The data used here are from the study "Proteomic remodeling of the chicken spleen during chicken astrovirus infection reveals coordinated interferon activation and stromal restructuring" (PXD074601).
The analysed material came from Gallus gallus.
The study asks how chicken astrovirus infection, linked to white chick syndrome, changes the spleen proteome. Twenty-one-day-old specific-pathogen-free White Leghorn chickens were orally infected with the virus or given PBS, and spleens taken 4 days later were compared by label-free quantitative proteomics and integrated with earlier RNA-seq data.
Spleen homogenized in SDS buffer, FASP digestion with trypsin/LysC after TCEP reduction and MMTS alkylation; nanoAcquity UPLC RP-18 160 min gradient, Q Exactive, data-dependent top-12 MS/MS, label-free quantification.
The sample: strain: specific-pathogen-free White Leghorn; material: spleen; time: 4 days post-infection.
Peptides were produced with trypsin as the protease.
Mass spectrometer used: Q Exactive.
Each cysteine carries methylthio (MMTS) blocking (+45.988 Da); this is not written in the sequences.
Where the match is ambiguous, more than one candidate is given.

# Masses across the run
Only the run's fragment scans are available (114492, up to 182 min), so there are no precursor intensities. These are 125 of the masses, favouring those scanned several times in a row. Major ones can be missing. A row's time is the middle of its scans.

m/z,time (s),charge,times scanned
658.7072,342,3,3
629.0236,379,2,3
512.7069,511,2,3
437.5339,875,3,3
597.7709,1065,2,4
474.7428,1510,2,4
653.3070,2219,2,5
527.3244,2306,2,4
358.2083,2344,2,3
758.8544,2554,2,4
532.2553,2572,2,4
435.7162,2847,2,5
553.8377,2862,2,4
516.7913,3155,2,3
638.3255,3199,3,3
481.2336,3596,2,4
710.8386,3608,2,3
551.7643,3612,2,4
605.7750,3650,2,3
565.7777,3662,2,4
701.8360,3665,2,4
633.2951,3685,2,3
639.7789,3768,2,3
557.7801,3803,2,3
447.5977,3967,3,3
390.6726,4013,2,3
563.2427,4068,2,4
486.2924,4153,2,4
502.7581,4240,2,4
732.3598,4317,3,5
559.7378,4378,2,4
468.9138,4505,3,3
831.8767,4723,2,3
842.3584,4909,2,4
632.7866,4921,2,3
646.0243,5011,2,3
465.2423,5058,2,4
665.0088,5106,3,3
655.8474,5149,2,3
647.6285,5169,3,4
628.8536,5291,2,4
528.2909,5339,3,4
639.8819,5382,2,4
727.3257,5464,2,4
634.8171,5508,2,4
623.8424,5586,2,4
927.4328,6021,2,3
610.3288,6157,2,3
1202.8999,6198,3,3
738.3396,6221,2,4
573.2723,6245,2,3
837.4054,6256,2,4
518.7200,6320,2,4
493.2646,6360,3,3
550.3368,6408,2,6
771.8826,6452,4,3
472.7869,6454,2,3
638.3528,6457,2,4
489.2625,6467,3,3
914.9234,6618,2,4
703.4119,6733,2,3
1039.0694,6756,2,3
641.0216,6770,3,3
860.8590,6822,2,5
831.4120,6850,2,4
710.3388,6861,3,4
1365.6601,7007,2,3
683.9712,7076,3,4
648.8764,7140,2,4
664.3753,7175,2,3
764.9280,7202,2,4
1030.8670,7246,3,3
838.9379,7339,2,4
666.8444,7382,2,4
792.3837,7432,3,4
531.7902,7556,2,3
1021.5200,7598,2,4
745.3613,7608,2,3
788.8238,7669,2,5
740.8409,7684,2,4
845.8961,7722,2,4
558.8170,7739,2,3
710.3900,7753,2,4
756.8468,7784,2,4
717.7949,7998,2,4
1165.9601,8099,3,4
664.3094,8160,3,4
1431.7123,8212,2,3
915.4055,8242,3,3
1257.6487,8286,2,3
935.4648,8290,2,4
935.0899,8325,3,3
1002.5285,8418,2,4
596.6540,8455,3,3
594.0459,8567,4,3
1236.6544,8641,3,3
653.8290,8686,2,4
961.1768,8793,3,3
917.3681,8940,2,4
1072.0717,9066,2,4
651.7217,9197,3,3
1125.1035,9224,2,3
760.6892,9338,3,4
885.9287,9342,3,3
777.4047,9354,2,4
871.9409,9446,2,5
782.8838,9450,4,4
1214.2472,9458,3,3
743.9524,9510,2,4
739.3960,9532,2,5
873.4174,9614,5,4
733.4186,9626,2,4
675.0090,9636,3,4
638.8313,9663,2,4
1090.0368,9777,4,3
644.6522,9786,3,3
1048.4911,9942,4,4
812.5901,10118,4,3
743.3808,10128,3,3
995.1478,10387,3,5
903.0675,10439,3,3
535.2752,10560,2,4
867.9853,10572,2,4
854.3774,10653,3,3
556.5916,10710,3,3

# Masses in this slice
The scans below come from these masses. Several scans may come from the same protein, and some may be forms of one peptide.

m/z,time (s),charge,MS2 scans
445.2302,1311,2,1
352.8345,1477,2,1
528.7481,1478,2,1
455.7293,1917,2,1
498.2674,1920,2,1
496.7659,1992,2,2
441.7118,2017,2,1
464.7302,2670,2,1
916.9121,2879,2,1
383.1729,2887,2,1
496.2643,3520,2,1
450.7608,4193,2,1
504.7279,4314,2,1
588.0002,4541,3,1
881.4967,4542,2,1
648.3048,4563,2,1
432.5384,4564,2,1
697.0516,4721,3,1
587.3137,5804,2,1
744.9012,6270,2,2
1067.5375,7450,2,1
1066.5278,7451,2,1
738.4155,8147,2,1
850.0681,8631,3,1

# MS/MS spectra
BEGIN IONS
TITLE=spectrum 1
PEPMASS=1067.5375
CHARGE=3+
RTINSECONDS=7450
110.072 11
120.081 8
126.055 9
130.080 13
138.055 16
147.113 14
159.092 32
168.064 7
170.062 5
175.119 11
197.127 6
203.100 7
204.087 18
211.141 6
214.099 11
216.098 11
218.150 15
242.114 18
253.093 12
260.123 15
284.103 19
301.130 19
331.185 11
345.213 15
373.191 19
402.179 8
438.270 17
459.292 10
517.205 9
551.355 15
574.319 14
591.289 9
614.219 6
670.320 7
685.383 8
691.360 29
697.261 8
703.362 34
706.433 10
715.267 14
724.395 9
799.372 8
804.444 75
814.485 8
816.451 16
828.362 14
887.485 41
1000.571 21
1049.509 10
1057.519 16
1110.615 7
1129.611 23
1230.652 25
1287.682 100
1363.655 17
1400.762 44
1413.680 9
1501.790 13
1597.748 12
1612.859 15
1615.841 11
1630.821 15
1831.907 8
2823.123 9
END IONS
Proposed sequence: EYGLTFTEKWNTDNTLGTEIAIEDQIAK [90%]
Fragment assignments: 1287.682 [y12] | 1400.762 [y13] | 887.485 [y8] | 703.362 [y6] | 159.092 [imm. W] | 1230.652 [y11] | 1129.611 [y10] | 1000.571 [y9] | 301.130 [int WN] | 816.451 [y7] | 1057.519 [y19-H2O++] | 218.150 [y2] | 147.113 [y1] | 574.319 [y5] | 1615.841 [y15] | 216.098 [int NT] | 459.292 [y4] | 517.205 [int WNTD] | 1831.907 [y17] | 402.179 [int WNT] | 120.081 [imm. F]

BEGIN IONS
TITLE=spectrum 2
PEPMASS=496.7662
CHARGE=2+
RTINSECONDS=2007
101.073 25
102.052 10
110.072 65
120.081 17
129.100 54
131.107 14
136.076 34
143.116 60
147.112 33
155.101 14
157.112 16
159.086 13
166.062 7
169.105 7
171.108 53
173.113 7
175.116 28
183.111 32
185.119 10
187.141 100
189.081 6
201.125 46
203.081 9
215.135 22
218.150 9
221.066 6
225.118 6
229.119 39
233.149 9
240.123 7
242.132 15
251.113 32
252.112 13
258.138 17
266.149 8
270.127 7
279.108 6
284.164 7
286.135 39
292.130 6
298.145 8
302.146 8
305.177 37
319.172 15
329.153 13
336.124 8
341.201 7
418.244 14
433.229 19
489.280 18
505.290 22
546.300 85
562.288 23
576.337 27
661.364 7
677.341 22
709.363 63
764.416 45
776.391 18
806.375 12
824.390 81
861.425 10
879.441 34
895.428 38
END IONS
Proposed sequence: LDSTASISAK [99%]
Fragment assignments: 201.125 [a2] | 764.416 [y8] | 229.119 [b2] | 305.177 [y3] | 879.441 [y9] | 147.112 [y1] | 576.337 [y6] | 505.290 [y5] | 861.425 [y9-H2O] | 218.150 [y2] | 298.145 [b3-H2O]

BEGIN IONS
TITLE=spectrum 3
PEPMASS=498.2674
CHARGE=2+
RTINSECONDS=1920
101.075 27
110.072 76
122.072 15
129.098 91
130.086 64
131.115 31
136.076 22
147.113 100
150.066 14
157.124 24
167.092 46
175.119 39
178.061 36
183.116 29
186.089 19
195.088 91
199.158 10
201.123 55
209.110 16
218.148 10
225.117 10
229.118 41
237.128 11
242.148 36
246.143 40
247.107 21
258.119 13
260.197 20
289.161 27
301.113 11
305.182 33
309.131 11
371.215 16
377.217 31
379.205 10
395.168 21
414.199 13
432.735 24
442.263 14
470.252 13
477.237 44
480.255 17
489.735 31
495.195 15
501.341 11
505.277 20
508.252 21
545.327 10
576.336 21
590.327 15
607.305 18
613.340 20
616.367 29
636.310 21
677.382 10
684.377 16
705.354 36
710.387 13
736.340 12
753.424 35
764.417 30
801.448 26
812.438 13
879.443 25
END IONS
Proposed sequence: LDSTASISAK via the M+3 peak [90%]
Fragment assignments: 147.113 [y1] | 130.086 [y1-NH3] | 201.123 [a2] | 229.118 [b2] | 305.182 [y3] | 764.417 [y8] | 879.443 [y9] | 576.336 [y6] | 218.148 [y2] | 677.382 [y7]

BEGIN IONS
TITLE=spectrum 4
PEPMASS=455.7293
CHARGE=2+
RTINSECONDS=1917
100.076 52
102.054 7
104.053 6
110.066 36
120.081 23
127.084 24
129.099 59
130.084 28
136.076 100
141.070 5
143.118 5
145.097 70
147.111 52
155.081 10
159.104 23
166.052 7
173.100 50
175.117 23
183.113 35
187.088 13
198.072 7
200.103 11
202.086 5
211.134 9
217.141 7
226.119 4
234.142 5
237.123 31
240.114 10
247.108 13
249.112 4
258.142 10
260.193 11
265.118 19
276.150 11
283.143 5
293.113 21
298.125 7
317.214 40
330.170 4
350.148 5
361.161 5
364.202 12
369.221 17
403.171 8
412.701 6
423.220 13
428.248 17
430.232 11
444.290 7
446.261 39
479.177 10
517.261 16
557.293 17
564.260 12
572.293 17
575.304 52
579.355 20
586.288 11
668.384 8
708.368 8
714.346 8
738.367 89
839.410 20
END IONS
Proposed sequence: ATYEEGLK [99%]
Fragment assignments: 136.076 [imm. Y] | 738.367 [y6] | 145.097 [a2] | 575.304 [y5] | 147.111 [y1] | 317.214 [y3] | 446.261 [y4] | 237.123 [int TY-CO] | 130.084 [y1-NH3] | 293.113 [int YE] | 839.410 [y7] | 265.118 [int TY] | 557.293 [y5-H2O] | 428.248 [y4-H2O] | 247.108 [int TY-H2O] | 260.193 [y2] | 479.177 [int YEEG] | 155.081 [b2-H2O] | 102.054 [imm. E]

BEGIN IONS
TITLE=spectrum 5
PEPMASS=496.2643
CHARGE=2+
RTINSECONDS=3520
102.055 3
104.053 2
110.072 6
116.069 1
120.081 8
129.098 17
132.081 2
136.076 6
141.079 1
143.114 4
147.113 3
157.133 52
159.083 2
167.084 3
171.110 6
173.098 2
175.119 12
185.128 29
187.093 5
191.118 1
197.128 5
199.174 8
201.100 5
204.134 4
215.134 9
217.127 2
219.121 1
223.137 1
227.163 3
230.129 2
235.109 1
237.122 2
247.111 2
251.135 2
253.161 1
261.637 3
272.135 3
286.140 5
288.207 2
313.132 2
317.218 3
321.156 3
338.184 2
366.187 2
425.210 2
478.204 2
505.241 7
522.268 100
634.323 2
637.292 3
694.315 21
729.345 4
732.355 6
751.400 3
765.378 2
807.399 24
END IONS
Proposed sequence: ALLGDPSYR [99%]
Fragment assignments: 522.268 [y4] | 157.133 [a2] | 185.128 [b2] | 807.399 [y7] | 694.315 [y6] | 175.119 [y1] | 505.241 [y4-NH3] | 136.076 [imm. Y] | 286.140 [int LGD] | 637.292 [y5] | 321.156 [y2-NH3] | 261.637 [y4++] | 425.210 [y3] | 338.184 [y2]

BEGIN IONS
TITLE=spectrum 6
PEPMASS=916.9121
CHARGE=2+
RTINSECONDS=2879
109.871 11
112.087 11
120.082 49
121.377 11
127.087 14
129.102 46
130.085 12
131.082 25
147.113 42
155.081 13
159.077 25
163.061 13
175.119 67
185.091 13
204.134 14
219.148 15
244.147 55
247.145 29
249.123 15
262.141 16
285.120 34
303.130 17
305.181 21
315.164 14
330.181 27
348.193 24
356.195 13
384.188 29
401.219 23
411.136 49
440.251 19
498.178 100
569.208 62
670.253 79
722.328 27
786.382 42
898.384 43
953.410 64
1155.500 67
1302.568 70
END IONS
Proposed sequence: SASGVEFTTSGSSNTDTGK [99%]
Fragment assignments: 1302.568 [y13] | 1155.500 [y12] | 953.410 [y10] | 120.082 [imm. F] | 129.102 [y1-H2O] | 147.113 [y1] | 285.120 [b4-H2O] | 384.188 [b5-H2O] | 722.328 [y7] | 131.082 [a2] | 159.077 [b2] | 305.181 [y3] | 303.130 [b4] | 204.134 [y2] | 315.164 [int ASGV] | 130.085 [y1-NH3]

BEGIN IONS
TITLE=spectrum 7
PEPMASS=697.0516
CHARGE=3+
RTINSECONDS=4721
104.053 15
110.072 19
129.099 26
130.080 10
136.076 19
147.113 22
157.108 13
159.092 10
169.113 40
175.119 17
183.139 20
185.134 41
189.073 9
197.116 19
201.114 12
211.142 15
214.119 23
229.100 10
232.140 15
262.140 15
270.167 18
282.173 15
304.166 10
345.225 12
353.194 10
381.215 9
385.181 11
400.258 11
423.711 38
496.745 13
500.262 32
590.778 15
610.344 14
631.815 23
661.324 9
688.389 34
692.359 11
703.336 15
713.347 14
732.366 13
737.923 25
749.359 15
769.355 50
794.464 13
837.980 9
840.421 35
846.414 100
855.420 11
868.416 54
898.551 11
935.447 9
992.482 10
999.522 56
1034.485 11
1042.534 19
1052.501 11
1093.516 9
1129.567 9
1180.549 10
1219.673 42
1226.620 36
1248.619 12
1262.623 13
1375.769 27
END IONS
Proposed sequence: VNNSSLVGVGYTQTLRPGVK [90%]
Fragment assignments: 1219.673 [y11] | 688.389 [y13++] | 1375.769 [y13] | 737.923 [y14++] | 214.119 [b2] | 147.113 [y1] | 136.076 [imm. Y] | 270.167 [y5-NH3++] | 610.344 [y11++] | 794.464 [y15++] | 400.258 [y4] | 898.551 [y8] | 837.980 [y16++]

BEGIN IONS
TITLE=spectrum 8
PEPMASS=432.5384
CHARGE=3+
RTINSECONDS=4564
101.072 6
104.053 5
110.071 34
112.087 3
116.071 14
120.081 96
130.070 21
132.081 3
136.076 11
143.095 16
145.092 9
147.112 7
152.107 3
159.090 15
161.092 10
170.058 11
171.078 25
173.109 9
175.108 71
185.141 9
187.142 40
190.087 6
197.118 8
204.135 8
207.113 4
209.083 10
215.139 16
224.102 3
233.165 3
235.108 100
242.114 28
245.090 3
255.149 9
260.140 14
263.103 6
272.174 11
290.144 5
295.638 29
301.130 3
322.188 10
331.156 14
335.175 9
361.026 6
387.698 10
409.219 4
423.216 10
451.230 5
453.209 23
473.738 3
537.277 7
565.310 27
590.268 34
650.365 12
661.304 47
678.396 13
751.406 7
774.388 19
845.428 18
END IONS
Proposed sequence: DFSTALAHYDR [99%]
Fragment assignments: 235.108 [a2] | 120.081 [imm. F] | 661.304 [y5] | 590.268 [y4] | 110.071 [imm. H] | 295.638 [y4++] | 453.209 [y3] | 774.388 [y6] | 845.428 [y7] | 331.156 [y5++] | 136.076 [imm. Y] | 423.216 [y7++] | 387.698 [y6++] | 322.188 [int LAH] | 263.103 [b2] | 290.144 [y2] | 112.087 [imm. R-NH3] | 473.738 [y8++] | 301.130 [int HY] | 245.090 [b2-H2O]

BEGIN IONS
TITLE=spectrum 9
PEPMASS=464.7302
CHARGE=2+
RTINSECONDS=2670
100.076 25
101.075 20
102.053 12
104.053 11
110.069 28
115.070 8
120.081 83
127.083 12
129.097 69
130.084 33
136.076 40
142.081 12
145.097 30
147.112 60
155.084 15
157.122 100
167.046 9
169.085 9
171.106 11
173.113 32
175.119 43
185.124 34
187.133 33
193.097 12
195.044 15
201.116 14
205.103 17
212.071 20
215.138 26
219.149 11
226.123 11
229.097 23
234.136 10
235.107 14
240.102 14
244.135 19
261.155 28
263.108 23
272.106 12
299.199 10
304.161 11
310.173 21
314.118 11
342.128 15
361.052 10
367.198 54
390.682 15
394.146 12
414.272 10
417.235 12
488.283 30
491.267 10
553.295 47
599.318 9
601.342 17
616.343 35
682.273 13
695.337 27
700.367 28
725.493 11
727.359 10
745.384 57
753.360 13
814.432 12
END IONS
Proposed sequence: NNFSVGYK [98%]
Fragment assignments: 120.081 [imm. F] | 147.112 [y1] | 367.198 [y3] | 553.295 [y5] | 136.076 [imm. Y] | 130.084 [y1-NH3] | 700.367 [y6] | 229.097 [b2] | 310.173 [y2]

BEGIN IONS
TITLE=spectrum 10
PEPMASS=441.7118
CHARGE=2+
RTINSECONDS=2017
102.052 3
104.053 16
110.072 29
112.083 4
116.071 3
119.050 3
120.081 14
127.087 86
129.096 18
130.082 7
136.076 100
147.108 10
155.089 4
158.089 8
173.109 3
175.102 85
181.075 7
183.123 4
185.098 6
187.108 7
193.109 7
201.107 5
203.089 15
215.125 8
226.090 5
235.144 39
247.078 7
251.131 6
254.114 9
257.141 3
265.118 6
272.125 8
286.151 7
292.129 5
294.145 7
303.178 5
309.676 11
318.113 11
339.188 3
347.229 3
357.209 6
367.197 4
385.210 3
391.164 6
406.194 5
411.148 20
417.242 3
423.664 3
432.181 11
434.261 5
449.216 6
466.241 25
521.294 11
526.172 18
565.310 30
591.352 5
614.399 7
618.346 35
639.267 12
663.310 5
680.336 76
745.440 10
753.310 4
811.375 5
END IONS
Proposed sequence: AMDVYQR [99%]
Fragment assignments: 136.076 [imm. Y] | 680.336 [y5] | 565.310 [y4] | 466.241 [y3] | 104.053 [imm. M] | 318.113 [b3] | 286.151 [y2-NH3] | 449.216 [y3-NH3] | 811.375 [y6] | 303.178 [y2] | 406.194 [y6++] | 663.310 [y5-NH3]
Apparently also in the isolation window: VYPSSISK, 2+, precursor 440.74. Ions: 347.229 [y3] | 434.261 [y4] | 521.294 [y5] | 618.346 [y6]

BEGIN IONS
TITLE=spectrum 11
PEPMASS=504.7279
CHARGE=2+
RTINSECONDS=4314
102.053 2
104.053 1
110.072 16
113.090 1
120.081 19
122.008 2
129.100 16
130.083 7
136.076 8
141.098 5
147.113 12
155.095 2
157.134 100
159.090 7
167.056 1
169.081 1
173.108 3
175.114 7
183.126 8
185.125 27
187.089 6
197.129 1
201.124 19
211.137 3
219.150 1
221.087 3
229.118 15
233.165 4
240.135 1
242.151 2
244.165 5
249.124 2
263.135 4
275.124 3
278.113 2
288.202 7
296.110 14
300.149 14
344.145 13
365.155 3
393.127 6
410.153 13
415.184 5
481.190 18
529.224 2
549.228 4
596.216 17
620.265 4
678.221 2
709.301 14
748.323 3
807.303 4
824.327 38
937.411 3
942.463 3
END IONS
Proposed sequence: ALDLDANCK [99%]
Fragment assignments: 157.134 [a2] | 824.327 [y7] | 201.124 [int LD-CO] | 481.190 [y4] | 596.216 [y5] | 229.118 [int LD] | 709.301 [y6] | 296.110 [y2] | 410.153 [y3] | 344.145 [int DLD] | 147.113 [y1] | 393.127 [y3-NH3] | 415.184 [int DLDA] | 807.303 [y7-NH3] | 937.411 [y8]

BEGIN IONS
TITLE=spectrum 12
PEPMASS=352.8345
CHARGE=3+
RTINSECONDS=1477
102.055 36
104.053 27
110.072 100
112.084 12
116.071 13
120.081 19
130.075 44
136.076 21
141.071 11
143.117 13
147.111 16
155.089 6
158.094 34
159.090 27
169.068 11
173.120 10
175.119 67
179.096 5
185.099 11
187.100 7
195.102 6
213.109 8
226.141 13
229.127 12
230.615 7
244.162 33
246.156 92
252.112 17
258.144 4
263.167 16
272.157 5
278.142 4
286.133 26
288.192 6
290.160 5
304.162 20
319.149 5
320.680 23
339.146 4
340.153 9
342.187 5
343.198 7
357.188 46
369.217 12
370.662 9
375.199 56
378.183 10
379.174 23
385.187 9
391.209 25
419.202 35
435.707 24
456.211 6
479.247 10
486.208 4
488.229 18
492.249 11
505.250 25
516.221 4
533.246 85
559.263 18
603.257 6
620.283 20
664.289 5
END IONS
Proposed sequence: EGLHNMEAR [99%]
Fragment assignments: 110.072 [imm. H] | 246.156 [y2] | 533.246 [b5-H2O] | 175.119 [y1] | 375.199 [y3] | 357.188 [y3-H2O] | 102.055 [a1] | 419.202 [b4-H2O] | 158.094 [y1-NH3] | 104.053 [imm. M] | 379.174 [y6++] | 620.283 [y5] | 488.229 [y4-H2O] | 229.127 [y2-NH3] | 370.662 [y6-NH3++] | 603.257 [y5-NH3] | 272.157 [a3] | 664.289 [b6-H2O] | 179.096 [y3-H2O++]

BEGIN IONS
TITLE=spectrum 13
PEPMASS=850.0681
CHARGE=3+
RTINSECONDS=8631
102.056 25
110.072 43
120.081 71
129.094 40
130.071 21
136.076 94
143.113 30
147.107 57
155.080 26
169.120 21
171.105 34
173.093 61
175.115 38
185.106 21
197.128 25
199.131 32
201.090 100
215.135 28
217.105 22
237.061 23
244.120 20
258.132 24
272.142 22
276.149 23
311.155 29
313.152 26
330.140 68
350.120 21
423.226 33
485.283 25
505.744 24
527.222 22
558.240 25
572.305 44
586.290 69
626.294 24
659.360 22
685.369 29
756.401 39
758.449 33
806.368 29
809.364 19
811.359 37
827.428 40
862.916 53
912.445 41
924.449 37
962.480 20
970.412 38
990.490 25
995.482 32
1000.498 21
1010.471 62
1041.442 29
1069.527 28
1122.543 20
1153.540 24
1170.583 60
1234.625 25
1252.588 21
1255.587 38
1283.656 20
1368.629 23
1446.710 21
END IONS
Proposed sequence: AEELDPTNMTYITNQAAVYFEK [99%]
Fragment assignments: 201.090 [b2] | 136.076 [imm. Y] | 120.081 [imm. F] | 586.290 [y4] | 173.093 [a2] | 1170.583 [y10] | 827.428 [y7] | 756.401 [y6] | 423.226 [y3] | 685.369 [y5] | 1069.527 [y9] | 313.152 [int PTN] | 558.240 [b5] | 102.056 [imm. E] | 1153.540 [y10-NH3] | 1446.710 [y12] | 1283.656 [y11]

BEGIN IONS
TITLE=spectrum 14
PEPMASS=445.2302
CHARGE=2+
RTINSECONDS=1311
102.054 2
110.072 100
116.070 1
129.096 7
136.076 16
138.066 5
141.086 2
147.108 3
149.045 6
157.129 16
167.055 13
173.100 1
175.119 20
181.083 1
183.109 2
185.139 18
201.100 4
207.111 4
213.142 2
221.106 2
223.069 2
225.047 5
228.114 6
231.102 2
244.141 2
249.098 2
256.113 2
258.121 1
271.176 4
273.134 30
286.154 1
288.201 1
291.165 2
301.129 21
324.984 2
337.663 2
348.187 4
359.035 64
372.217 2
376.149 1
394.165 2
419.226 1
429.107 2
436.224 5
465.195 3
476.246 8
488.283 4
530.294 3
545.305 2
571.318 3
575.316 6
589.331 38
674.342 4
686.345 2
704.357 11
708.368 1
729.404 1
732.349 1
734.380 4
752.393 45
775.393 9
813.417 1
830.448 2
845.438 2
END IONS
Proposed sequence: HYTEAIR [99%]
Fragment assignments: 110.072 [imm. H] | 752.393 [y6] | 589.331 [y5] | 273.134 [a2] | 301.129 [b2] | 175.119 [y1] | 136.076 [imm. Y] | 436.224 [precursor-H2O++] | 488.283 [y4] | 734.380 [y6-H2O] | 271.176 [y2-NH3] | 465.195 [int YTEA] | 571.318 [y5-H2O] | 102.054 [imm. E] | 288.201 [y2]

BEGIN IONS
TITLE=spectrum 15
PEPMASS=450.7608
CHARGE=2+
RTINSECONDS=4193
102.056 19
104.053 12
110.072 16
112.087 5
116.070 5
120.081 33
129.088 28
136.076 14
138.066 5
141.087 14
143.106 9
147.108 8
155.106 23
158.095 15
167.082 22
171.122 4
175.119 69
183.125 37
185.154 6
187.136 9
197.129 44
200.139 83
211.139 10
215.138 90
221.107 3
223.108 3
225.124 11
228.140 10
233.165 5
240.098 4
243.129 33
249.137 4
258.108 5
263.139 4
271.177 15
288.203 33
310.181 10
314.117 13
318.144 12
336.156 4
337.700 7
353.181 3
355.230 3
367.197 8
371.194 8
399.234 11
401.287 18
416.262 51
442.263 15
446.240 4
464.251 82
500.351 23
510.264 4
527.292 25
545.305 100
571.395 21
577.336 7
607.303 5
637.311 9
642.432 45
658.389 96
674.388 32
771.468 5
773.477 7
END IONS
Proposed sequence: ELLEQLR [55%]; ELIEQLR [30%]; EILEQLR [15%]
Mass alone cannot separate the I and L versions.
Fragment assignments (first sequence): 545.305 [y4] | 658.389 [y5] | 215.138 [a2] | 175.119 [y1] | 416.262 [y3] | 288.203 [y2] | 527.292 [y4-H2O] | 102.056 [a1] | 271.177 [y2-NH3] | 158.095 [y1-NH3] | 225.124 [b2-H2O] | 399.234 [y3-NH3] | 371.194 [int LEQ] | 112.087 [imm. R-NH3] | 771.468 [y6] | 258.108 [int EQ] | 240.098 [int EQ-H2O] | 353.181 [int LEQ-H2O]

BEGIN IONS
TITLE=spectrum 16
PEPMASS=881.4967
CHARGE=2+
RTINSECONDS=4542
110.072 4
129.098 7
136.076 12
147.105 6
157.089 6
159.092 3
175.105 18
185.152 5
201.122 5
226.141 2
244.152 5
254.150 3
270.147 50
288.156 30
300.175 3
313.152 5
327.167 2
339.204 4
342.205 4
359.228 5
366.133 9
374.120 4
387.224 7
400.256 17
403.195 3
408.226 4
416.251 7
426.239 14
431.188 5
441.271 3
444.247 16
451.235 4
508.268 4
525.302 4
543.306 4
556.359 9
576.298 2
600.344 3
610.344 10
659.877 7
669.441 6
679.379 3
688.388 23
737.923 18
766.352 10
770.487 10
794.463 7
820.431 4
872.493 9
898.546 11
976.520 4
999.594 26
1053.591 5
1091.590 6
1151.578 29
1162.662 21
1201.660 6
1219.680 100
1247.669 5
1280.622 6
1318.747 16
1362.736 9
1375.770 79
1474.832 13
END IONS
Against scan 7, the neutral mass is about 327.15 Da lighter. The peaks in common include that scan's y4, y8, y11, y11++, y13, y13++, y14++ and y15++.
Proposed sequence: SSLVGVGYTQTLRPGVK [99%]
Fragment assignments: 1219.680 [y11] | 1375.770 [y13] | 270.147 [b3-H2O] | 288.156 [b3] | 999.594 [y9] | 688.388 [y13++] | 1162.662 [y10] | 737.923 [y14++] | 400.256 [y4] | 444.247 [b5] | 1318.747 [y12] | 426.239 [b5-H2O] | 1474.832 [y14] | 136.076 [imm. Y] | 898.546 [y8] | 770.487 [y7] | 610.344 [y11++] | 872.493 [precursor-H2O++] | 556.359 [y5] | 1362.736 [b13] | 416.251 [a5] | 659.877 [y12++] | 387.224 [b4] | 794.463 [y15++] | 1201.660 [y11-H2O] | 669.441 [y6] | 201.122 [int SL] | 359.228 [a4] | 525.302 [b6-H2O] | 679.379 [y13-H2O++] | 254.150 [int PGV]

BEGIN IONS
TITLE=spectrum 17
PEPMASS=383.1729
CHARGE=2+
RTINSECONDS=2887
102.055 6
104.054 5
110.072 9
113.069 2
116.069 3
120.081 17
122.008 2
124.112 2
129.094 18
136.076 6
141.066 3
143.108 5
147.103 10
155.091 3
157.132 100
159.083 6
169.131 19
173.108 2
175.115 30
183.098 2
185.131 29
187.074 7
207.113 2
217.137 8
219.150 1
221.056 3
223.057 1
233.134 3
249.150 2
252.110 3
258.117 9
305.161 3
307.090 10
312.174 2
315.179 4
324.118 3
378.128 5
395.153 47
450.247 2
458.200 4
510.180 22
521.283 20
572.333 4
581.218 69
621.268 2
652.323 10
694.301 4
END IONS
Proposed sequence: ALADACR [99%]
Fragment assignments: 157.132 [a2] | 581.218 [y5] | 395.153 [y3] | 185.131 [b2] | 510.180 [y4] | 307.090 [y2-NH3] | 187.074 [int AD] | 378.128 [y3-NH3] | 694.301 [y6] | 324.118 [y2]

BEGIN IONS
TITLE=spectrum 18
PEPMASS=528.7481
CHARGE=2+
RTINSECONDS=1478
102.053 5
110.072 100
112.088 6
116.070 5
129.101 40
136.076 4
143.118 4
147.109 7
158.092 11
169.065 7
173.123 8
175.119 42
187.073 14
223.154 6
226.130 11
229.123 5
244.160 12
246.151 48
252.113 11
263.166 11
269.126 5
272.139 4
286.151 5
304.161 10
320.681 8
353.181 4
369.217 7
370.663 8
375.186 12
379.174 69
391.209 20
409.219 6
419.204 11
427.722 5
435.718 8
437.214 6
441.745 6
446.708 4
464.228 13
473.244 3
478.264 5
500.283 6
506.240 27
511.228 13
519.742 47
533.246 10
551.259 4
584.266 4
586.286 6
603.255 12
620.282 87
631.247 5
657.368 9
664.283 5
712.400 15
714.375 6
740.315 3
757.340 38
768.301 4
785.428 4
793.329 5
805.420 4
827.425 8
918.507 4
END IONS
Same neutral mass as scan 12, in a different charge state and at about the same time. Recurring here: that scan's y1, y5 and y6++.
Proposed sequence: EGLHNMEAR [99%]
Fragment assignments: 110.072 [imm. H] | 620.282 [y5] | 379.174 [y6++] | 519.742 [precursor-H2O++] | 175.119 [y1] | 757.340 [y6] | 506.240 [y4] | 187.073 [b2] | 464.228 [y8++] | 603.255 [y5-NH3] | 419.204 [b4-H2O] | 158.092 [y1-NH3] | 533.246 [b5-H2O] | 435.718 [y7++] | 370.663 [y6-NH3++] | 409.219 [a4] | 437.214 [b4] | 112.088 [imm. R-NH3] | 793.329 [b7-H2O] | 664.283 [b6-H2O] | 551.259 [b5] | 740.315 [y6-NH3]

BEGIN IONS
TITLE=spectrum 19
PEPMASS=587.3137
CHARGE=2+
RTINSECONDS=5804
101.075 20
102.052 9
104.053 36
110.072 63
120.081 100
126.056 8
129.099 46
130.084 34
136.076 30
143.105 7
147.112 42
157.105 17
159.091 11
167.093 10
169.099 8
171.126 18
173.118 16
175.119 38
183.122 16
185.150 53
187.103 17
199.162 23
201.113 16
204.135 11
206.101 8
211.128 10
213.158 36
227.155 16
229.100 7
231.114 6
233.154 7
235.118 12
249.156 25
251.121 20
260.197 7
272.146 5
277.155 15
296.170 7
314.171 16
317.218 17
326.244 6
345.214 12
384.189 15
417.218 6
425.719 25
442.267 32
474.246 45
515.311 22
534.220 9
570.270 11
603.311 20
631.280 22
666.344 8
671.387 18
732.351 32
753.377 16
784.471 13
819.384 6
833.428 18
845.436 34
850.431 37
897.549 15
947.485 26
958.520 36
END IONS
Proposed sequence: (ac)-AIPPSYADLGK [99%]
Fragment assignments: 474.246 [y9++] | 147.112 [y1] | 850.431 [y8] | 136.076 [imm. Y] | 947.485 [y9] | 425.719 [y8++] | 317.218 [y3] | 753.377 [y7] | 204.135 [y2] | 666.344 [y6]
Apparently also in the isolation window: LVILEGELER, 2+, precursor 585.84. Ions: 175.119 [y1] | 213.158 [b2] | 326.244 [b3] | 603.311 [y5] | 732.351 [y6] | 845.436 [y7] | 958.520 [y8]

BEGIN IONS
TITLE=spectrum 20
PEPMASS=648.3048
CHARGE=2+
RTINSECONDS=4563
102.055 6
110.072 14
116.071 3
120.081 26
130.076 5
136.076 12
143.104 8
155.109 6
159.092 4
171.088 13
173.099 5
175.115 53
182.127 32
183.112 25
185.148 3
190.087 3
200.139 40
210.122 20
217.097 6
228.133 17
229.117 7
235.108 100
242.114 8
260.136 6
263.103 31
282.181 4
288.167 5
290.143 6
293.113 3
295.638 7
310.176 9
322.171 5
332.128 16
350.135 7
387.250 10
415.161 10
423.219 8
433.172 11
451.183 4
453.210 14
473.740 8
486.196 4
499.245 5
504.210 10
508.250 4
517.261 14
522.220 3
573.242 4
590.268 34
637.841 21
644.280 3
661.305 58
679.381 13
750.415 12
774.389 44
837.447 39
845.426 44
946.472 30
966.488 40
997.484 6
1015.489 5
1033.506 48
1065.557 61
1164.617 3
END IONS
Same neutral mass as scan 8, at another charge and at about the same time. The peaks in common include that scan's y2, y3, y4, y5, y6, y7, y7++ and y8++.
Proposed sequence: DFSTALAHYDR [99%]
Fragment assignments: 235.108 [a2] | 661.305 [y5] | 1033.506 [y9] | 845.426 [y7] | 774.389 [y6] | 590.268 [y4] | 263.103 [b2] | 946.472 [y8] | 120.081 [imm. F] | 332.128 [b3-H2O] | 453.210 [y3] | 110.072 [imm. H] | 517.261 [y9++] | 136.076 [imm. Y] | 433.172 [b4-H2O] | 504.210 [b5-H2O] | 473.740 [y8++] | 423.219 [y7++] | 350.135 [b3] | 290.143 [y2] | 1015.489 [y9-H2O] | 573.242 [y4-NH3] | 451.183 [b4] | 508.250 [y9-H2O++] | 522.220 [b5] | 644.280 [y5-NH3]
Apparently also in the isolation window: QVVESAYEVIR, 2+, precursor 646.85. Ions: 228.133 [b2] | 679.381 [y5] | 750.415 [y6] | 837.447 [y7] | 966.488 [y8] | 1065.557 [y9]

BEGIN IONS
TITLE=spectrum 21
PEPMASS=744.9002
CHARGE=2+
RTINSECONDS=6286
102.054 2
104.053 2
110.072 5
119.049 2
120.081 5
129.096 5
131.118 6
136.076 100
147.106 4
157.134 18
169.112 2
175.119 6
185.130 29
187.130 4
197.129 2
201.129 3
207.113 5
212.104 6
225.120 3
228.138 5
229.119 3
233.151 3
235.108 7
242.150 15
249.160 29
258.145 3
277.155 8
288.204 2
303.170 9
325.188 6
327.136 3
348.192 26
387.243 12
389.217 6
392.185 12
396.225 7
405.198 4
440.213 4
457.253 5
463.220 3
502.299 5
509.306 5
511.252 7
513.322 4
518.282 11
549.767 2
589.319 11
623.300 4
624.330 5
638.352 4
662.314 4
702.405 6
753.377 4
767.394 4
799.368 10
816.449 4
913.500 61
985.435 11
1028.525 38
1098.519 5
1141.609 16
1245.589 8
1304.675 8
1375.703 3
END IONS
Proposed sequence: LAYIDPNLALEEK [99%]
Fragment assignments: 136.076 [imm. Y] | 913.500 [y8] | 1028.525 [y9] | 249.160 [int YI-CO] | 185.130 [b2] | 348.192 [b3] | 157.134 [a2] | 1141.609 [y10] | 392.185 [int YID] | 589.319 [y5] | 518.282 [y4] | 277.155 [int YI] | 1304.675 [y11] | 396.225 [int PNLA] | 235.108 [int AY] | 212.104 [int PN] | 325.188 [int PNL] | 702.405 [y6] | 207.113 [int AY-CO] | 457.253 [y8++] | 509.306 [int PNLAL] | 405.198 [y3] | 440.213 [int IDPN] | 638.352 [int PNLALE] | 816.449 [y7] | 258.145 [y2-H2O] | 229.119 [int ID] | 463.220 [int AYID] | 1375.703 [y12] | 102.054 [imm. E]

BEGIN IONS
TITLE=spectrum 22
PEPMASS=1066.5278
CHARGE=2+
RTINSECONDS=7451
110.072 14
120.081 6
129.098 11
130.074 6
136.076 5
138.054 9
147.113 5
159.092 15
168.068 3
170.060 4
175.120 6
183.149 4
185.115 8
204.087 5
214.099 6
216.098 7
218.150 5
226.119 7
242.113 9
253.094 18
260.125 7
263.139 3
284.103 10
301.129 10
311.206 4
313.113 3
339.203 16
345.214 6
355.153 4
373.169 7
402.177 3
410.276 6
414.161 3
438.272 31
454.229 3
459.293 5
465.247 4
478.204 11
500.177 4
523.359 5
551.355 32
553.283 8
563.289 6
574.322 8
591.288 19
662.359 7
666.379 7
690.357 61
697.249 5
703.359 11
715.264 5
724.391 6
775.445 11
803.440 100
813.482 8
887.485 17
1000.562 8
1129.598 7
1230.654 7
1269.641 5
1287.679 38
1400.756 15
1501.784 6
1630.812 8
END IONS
Compared with scan 1, this peptide measures about 1068.55 Da lighter. Shared peaks include scan 1's y5, y6, y8, y9, y10, y11, y12 and y13.
Proposed sequence: WNTDNTLGTEIAIEDQIAK [99%]
Fragment assignments: 1287.679 [y12] | 887.485 [y8] | 159.092 [imm. W] | 1400.756 [y13] | 703.359 [y6] | 284.103 [b2-NH3] | 301.129 [b2] | 574.322 [y5] | 1000.562 [y9] | 1129.598 [y10] | 1230.654 [y11] | 1501.784 [y14] | 459.293 [y4] | 218.150 [y2] | 147.113 [y1] | 715.264 [b6-NH3] | 500.177 [b4-NH3] | 402.177 [b3]

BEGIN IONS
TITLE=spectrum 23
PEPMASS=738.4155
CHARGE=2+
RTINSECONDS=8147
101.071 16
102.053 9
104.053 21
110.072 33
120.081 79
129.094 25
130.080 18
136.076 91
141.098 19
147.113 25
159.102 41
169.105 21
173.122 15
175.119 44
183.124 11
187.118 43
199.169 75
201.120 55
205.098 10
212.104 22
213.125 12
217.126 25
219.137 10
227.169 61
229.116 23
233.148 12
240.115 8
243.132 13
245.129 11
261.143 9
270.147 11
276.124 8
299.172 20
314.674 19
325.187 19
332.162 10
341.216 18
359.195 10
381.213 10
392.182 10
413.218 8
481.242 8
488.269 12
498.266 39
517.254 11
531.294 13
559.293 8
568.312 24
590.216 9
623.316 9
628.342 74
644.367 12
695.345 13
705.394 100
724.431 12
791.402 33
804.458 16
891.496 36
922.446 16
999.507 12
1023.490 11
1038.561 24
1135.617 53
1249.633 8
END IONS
Proposed sequence: LLNPFSVPNLYAK [99%]
Fragment assignments: 705.394 [y6] | 136.076 [imm. Y] | 120.081 [imm. F] | 201.120 [y2-NH3] | 1135.617 [y10] | 891.496 [y8] | 147.113 [y1] | 1038.561 [y9] | 568.312 [y10++] | 325.187 [int LNP] | 341.216 [b3] | 804.458 [y7] | 381.213 [y3] | 332.162 [int PFS]
Apparently also in the isolation window: DLYANTVLSGGTTMYPGIADR, 3+, precursor 739.03. Ions: 175.119 [y1] | 229.116 [b2] | 392.182 [b3] | 628.342 [y6] | 791.402 [y7] | 922.446 [y8] | 1023.490 [y9]

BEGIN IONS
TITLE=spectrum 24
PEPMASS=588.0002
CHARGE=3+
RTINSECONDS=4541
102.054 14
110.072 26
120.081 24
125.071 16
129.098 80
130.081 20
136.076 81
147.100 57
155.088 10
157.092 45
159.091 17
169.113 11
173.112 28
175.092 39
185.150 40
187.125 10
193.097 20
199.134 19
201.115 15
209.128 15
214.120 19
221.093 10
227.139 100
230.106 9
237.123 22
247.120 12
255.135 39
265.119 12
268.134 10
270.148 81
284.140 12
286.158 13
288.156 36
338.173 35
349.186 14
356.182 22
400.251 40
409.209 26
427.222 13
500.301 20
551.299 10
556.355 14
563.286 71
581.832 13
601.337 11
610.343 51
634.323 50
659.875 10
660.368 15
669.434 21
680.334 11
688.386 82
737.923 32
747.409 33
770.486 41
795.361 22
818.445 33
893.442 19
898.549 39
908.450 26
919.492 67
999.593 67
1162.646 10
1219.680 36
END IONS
Same neutral mass as scan 16, in a different charge state and at about the same time. Shared peaks include scan 16's y8, y9, y10, y11, y11++, y12++, y13++ and y14++.
Proposed sequence: SSLVGVGYTQTLRPGVK [99%]
Fragment assignments: 688.386 [y13++] | 136.076 [imm. Y] | 270.148 [b3-H2O] | 999.593 [y9] | 610.343 [y11++] | 770.486 [y7] | 400.251 [y4] | 898.549 [y8] | 1219.680 [y11] | 288.156 [b3] | 737.923 [y14++] | 669.434 [y6] | 500.301 [y9++] | 214.120 [int GVG] | 556.355 [y5] | 581.832 [y10++] | 601.337 [y11-H2O++] | 659.875 [y12++] | 1162.646 [y10]

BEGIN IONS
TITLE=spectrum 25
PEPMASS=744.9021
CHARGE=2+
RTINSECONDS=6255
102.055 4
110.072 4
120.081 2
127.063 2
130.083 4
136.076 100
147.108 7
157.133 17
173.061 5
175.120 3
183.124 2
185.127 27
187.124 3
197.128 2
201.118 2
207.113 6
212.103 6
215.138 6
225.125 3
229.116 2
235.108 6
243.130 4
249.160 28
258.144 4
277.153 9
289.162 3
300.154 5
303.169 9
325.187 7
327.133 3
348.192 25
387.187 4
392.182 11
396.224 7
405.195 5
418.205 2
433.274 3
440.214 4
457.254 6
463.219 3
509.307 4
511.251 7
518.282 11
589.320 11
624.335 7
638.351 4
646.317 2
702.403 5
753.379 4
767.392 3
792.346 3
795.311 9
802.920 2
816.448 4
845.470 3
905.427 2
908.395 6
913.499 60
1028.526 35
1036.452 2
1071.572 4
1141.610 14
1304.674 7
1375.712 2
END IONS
Same precursor as scan 21. Recurring here: scan 21's y6, y7, y8, y8++, y9, y10, y11 and y12.
Proposed sequence: LAYIDPNLALEEK [99%]
Fragment assignments: 136.076 [imm. Y] | 913.499 [y8] | 1028.526 [y9] | 249.160 [int YI-CO] | 185.127 [b2] | 348.192 [b3] | 157.133 [a2] | 1141.610 [y10] | 392.182 [int YID] | 589.320 [y5] | 518.282 [y4] | 277.153 [int YI] | 396.224 [int PNLA] | 325.187 [int PNL] | 1304.674 [y11] | 457.254 [y8++] | 207.113 [int AY-CO] | 235.108 [int AY] | 212.103 [int PN] | 702.403 [y6] | 405.195 [y3] | 387.187 [y3-H2O] | 440.214 [int IDPN] | 816.448 [y7] | 258.144 [y2-H2O] | 102.055 [imm. E] | 638.351 [int PNLALE] | 509.307 [int PNLAL] | 327.133 [int DPN] | 463.219 [int AYID] | 229.116 [int ID] | 1375.712 [y12]

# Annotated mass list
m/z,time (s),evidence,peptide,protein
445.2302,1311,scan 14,HYTEAIR,STIP1
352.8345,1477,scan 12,EGLHNMEAR,STIP1
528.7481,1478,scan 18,EGLHNMEAR,STIP1
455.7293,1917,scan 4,ATYEEGLK,STIP1
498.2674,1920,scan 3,LDSTASISAK via the M+3 peak,VDAC2
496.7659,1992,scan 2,LDSTASISAK,VDAC2
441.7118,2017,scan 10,AMDVYQR,STIP1
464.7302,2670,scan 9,NNFSVGYK,VDAC2
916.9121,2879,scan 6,SASGVEFTTSGSSNTDTGK,VDAC2
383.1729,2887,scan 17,ALADACR,STIP1
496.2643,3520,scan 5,ALLGDPSYR,STIP1
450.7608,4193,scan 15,ELLEQLR (I or L uncertain),STIP1
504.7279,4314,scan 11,ALDLDANCK,STIP1
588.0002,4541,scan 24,SSLVGVGYTQTLRPGVK,VDAC2
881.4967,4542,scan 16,SSLVGVGYTQTLRPGVK,VDAC2
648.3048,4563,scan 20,DFSTALAHYDR,STIP1
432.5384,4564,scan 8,DFSTALAHYDR,STIP1
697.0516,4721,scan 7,VNNSSLVGVGYTQTLRPGVK,VDAC2
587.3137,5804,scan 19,(ac)-AIPPSYADLGK,VDAC2
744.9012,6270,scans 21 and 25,LAYIDPNLALEEK,STIP1
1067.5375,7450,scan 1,EYGLTFTEKWNTDNTLGTEIAIEDQIAK,VDAC2
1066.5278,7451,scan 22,WNTDNTLGTEIAIEDQIAK,VDAC2
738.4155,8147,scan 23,LLNPFSVPNLYAK,STIP1
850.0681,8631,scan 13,AEELDPTNMTYITNQAAVYFEK,STIP1

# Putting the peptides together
- Scans 1, 2, 3, 6, 7, 9, 16, 19, 22 and 24: 8 peptides of Non-selective voltage-gated ion channel VDAC2 (VDAC2, A0A8V0ZHE8). These scans cover residues 35-45, 68-86, 99-126, 200-207 and 260-289 of its 316 residues.
- Scans 4, 5, 8, 10, 11, 12, 13, 14, 15, 17, 18, 20, 21, 23 and 25: 12 peptides of Stress-induced-phosphoprotein 1 (STIP1, A0A8V0X7X7). These scans cover residues 64-70, 100-107, 117-125, 131-143, 152-167, 238-270, 350-362, 380-386 and 445-460 of its 541 residues.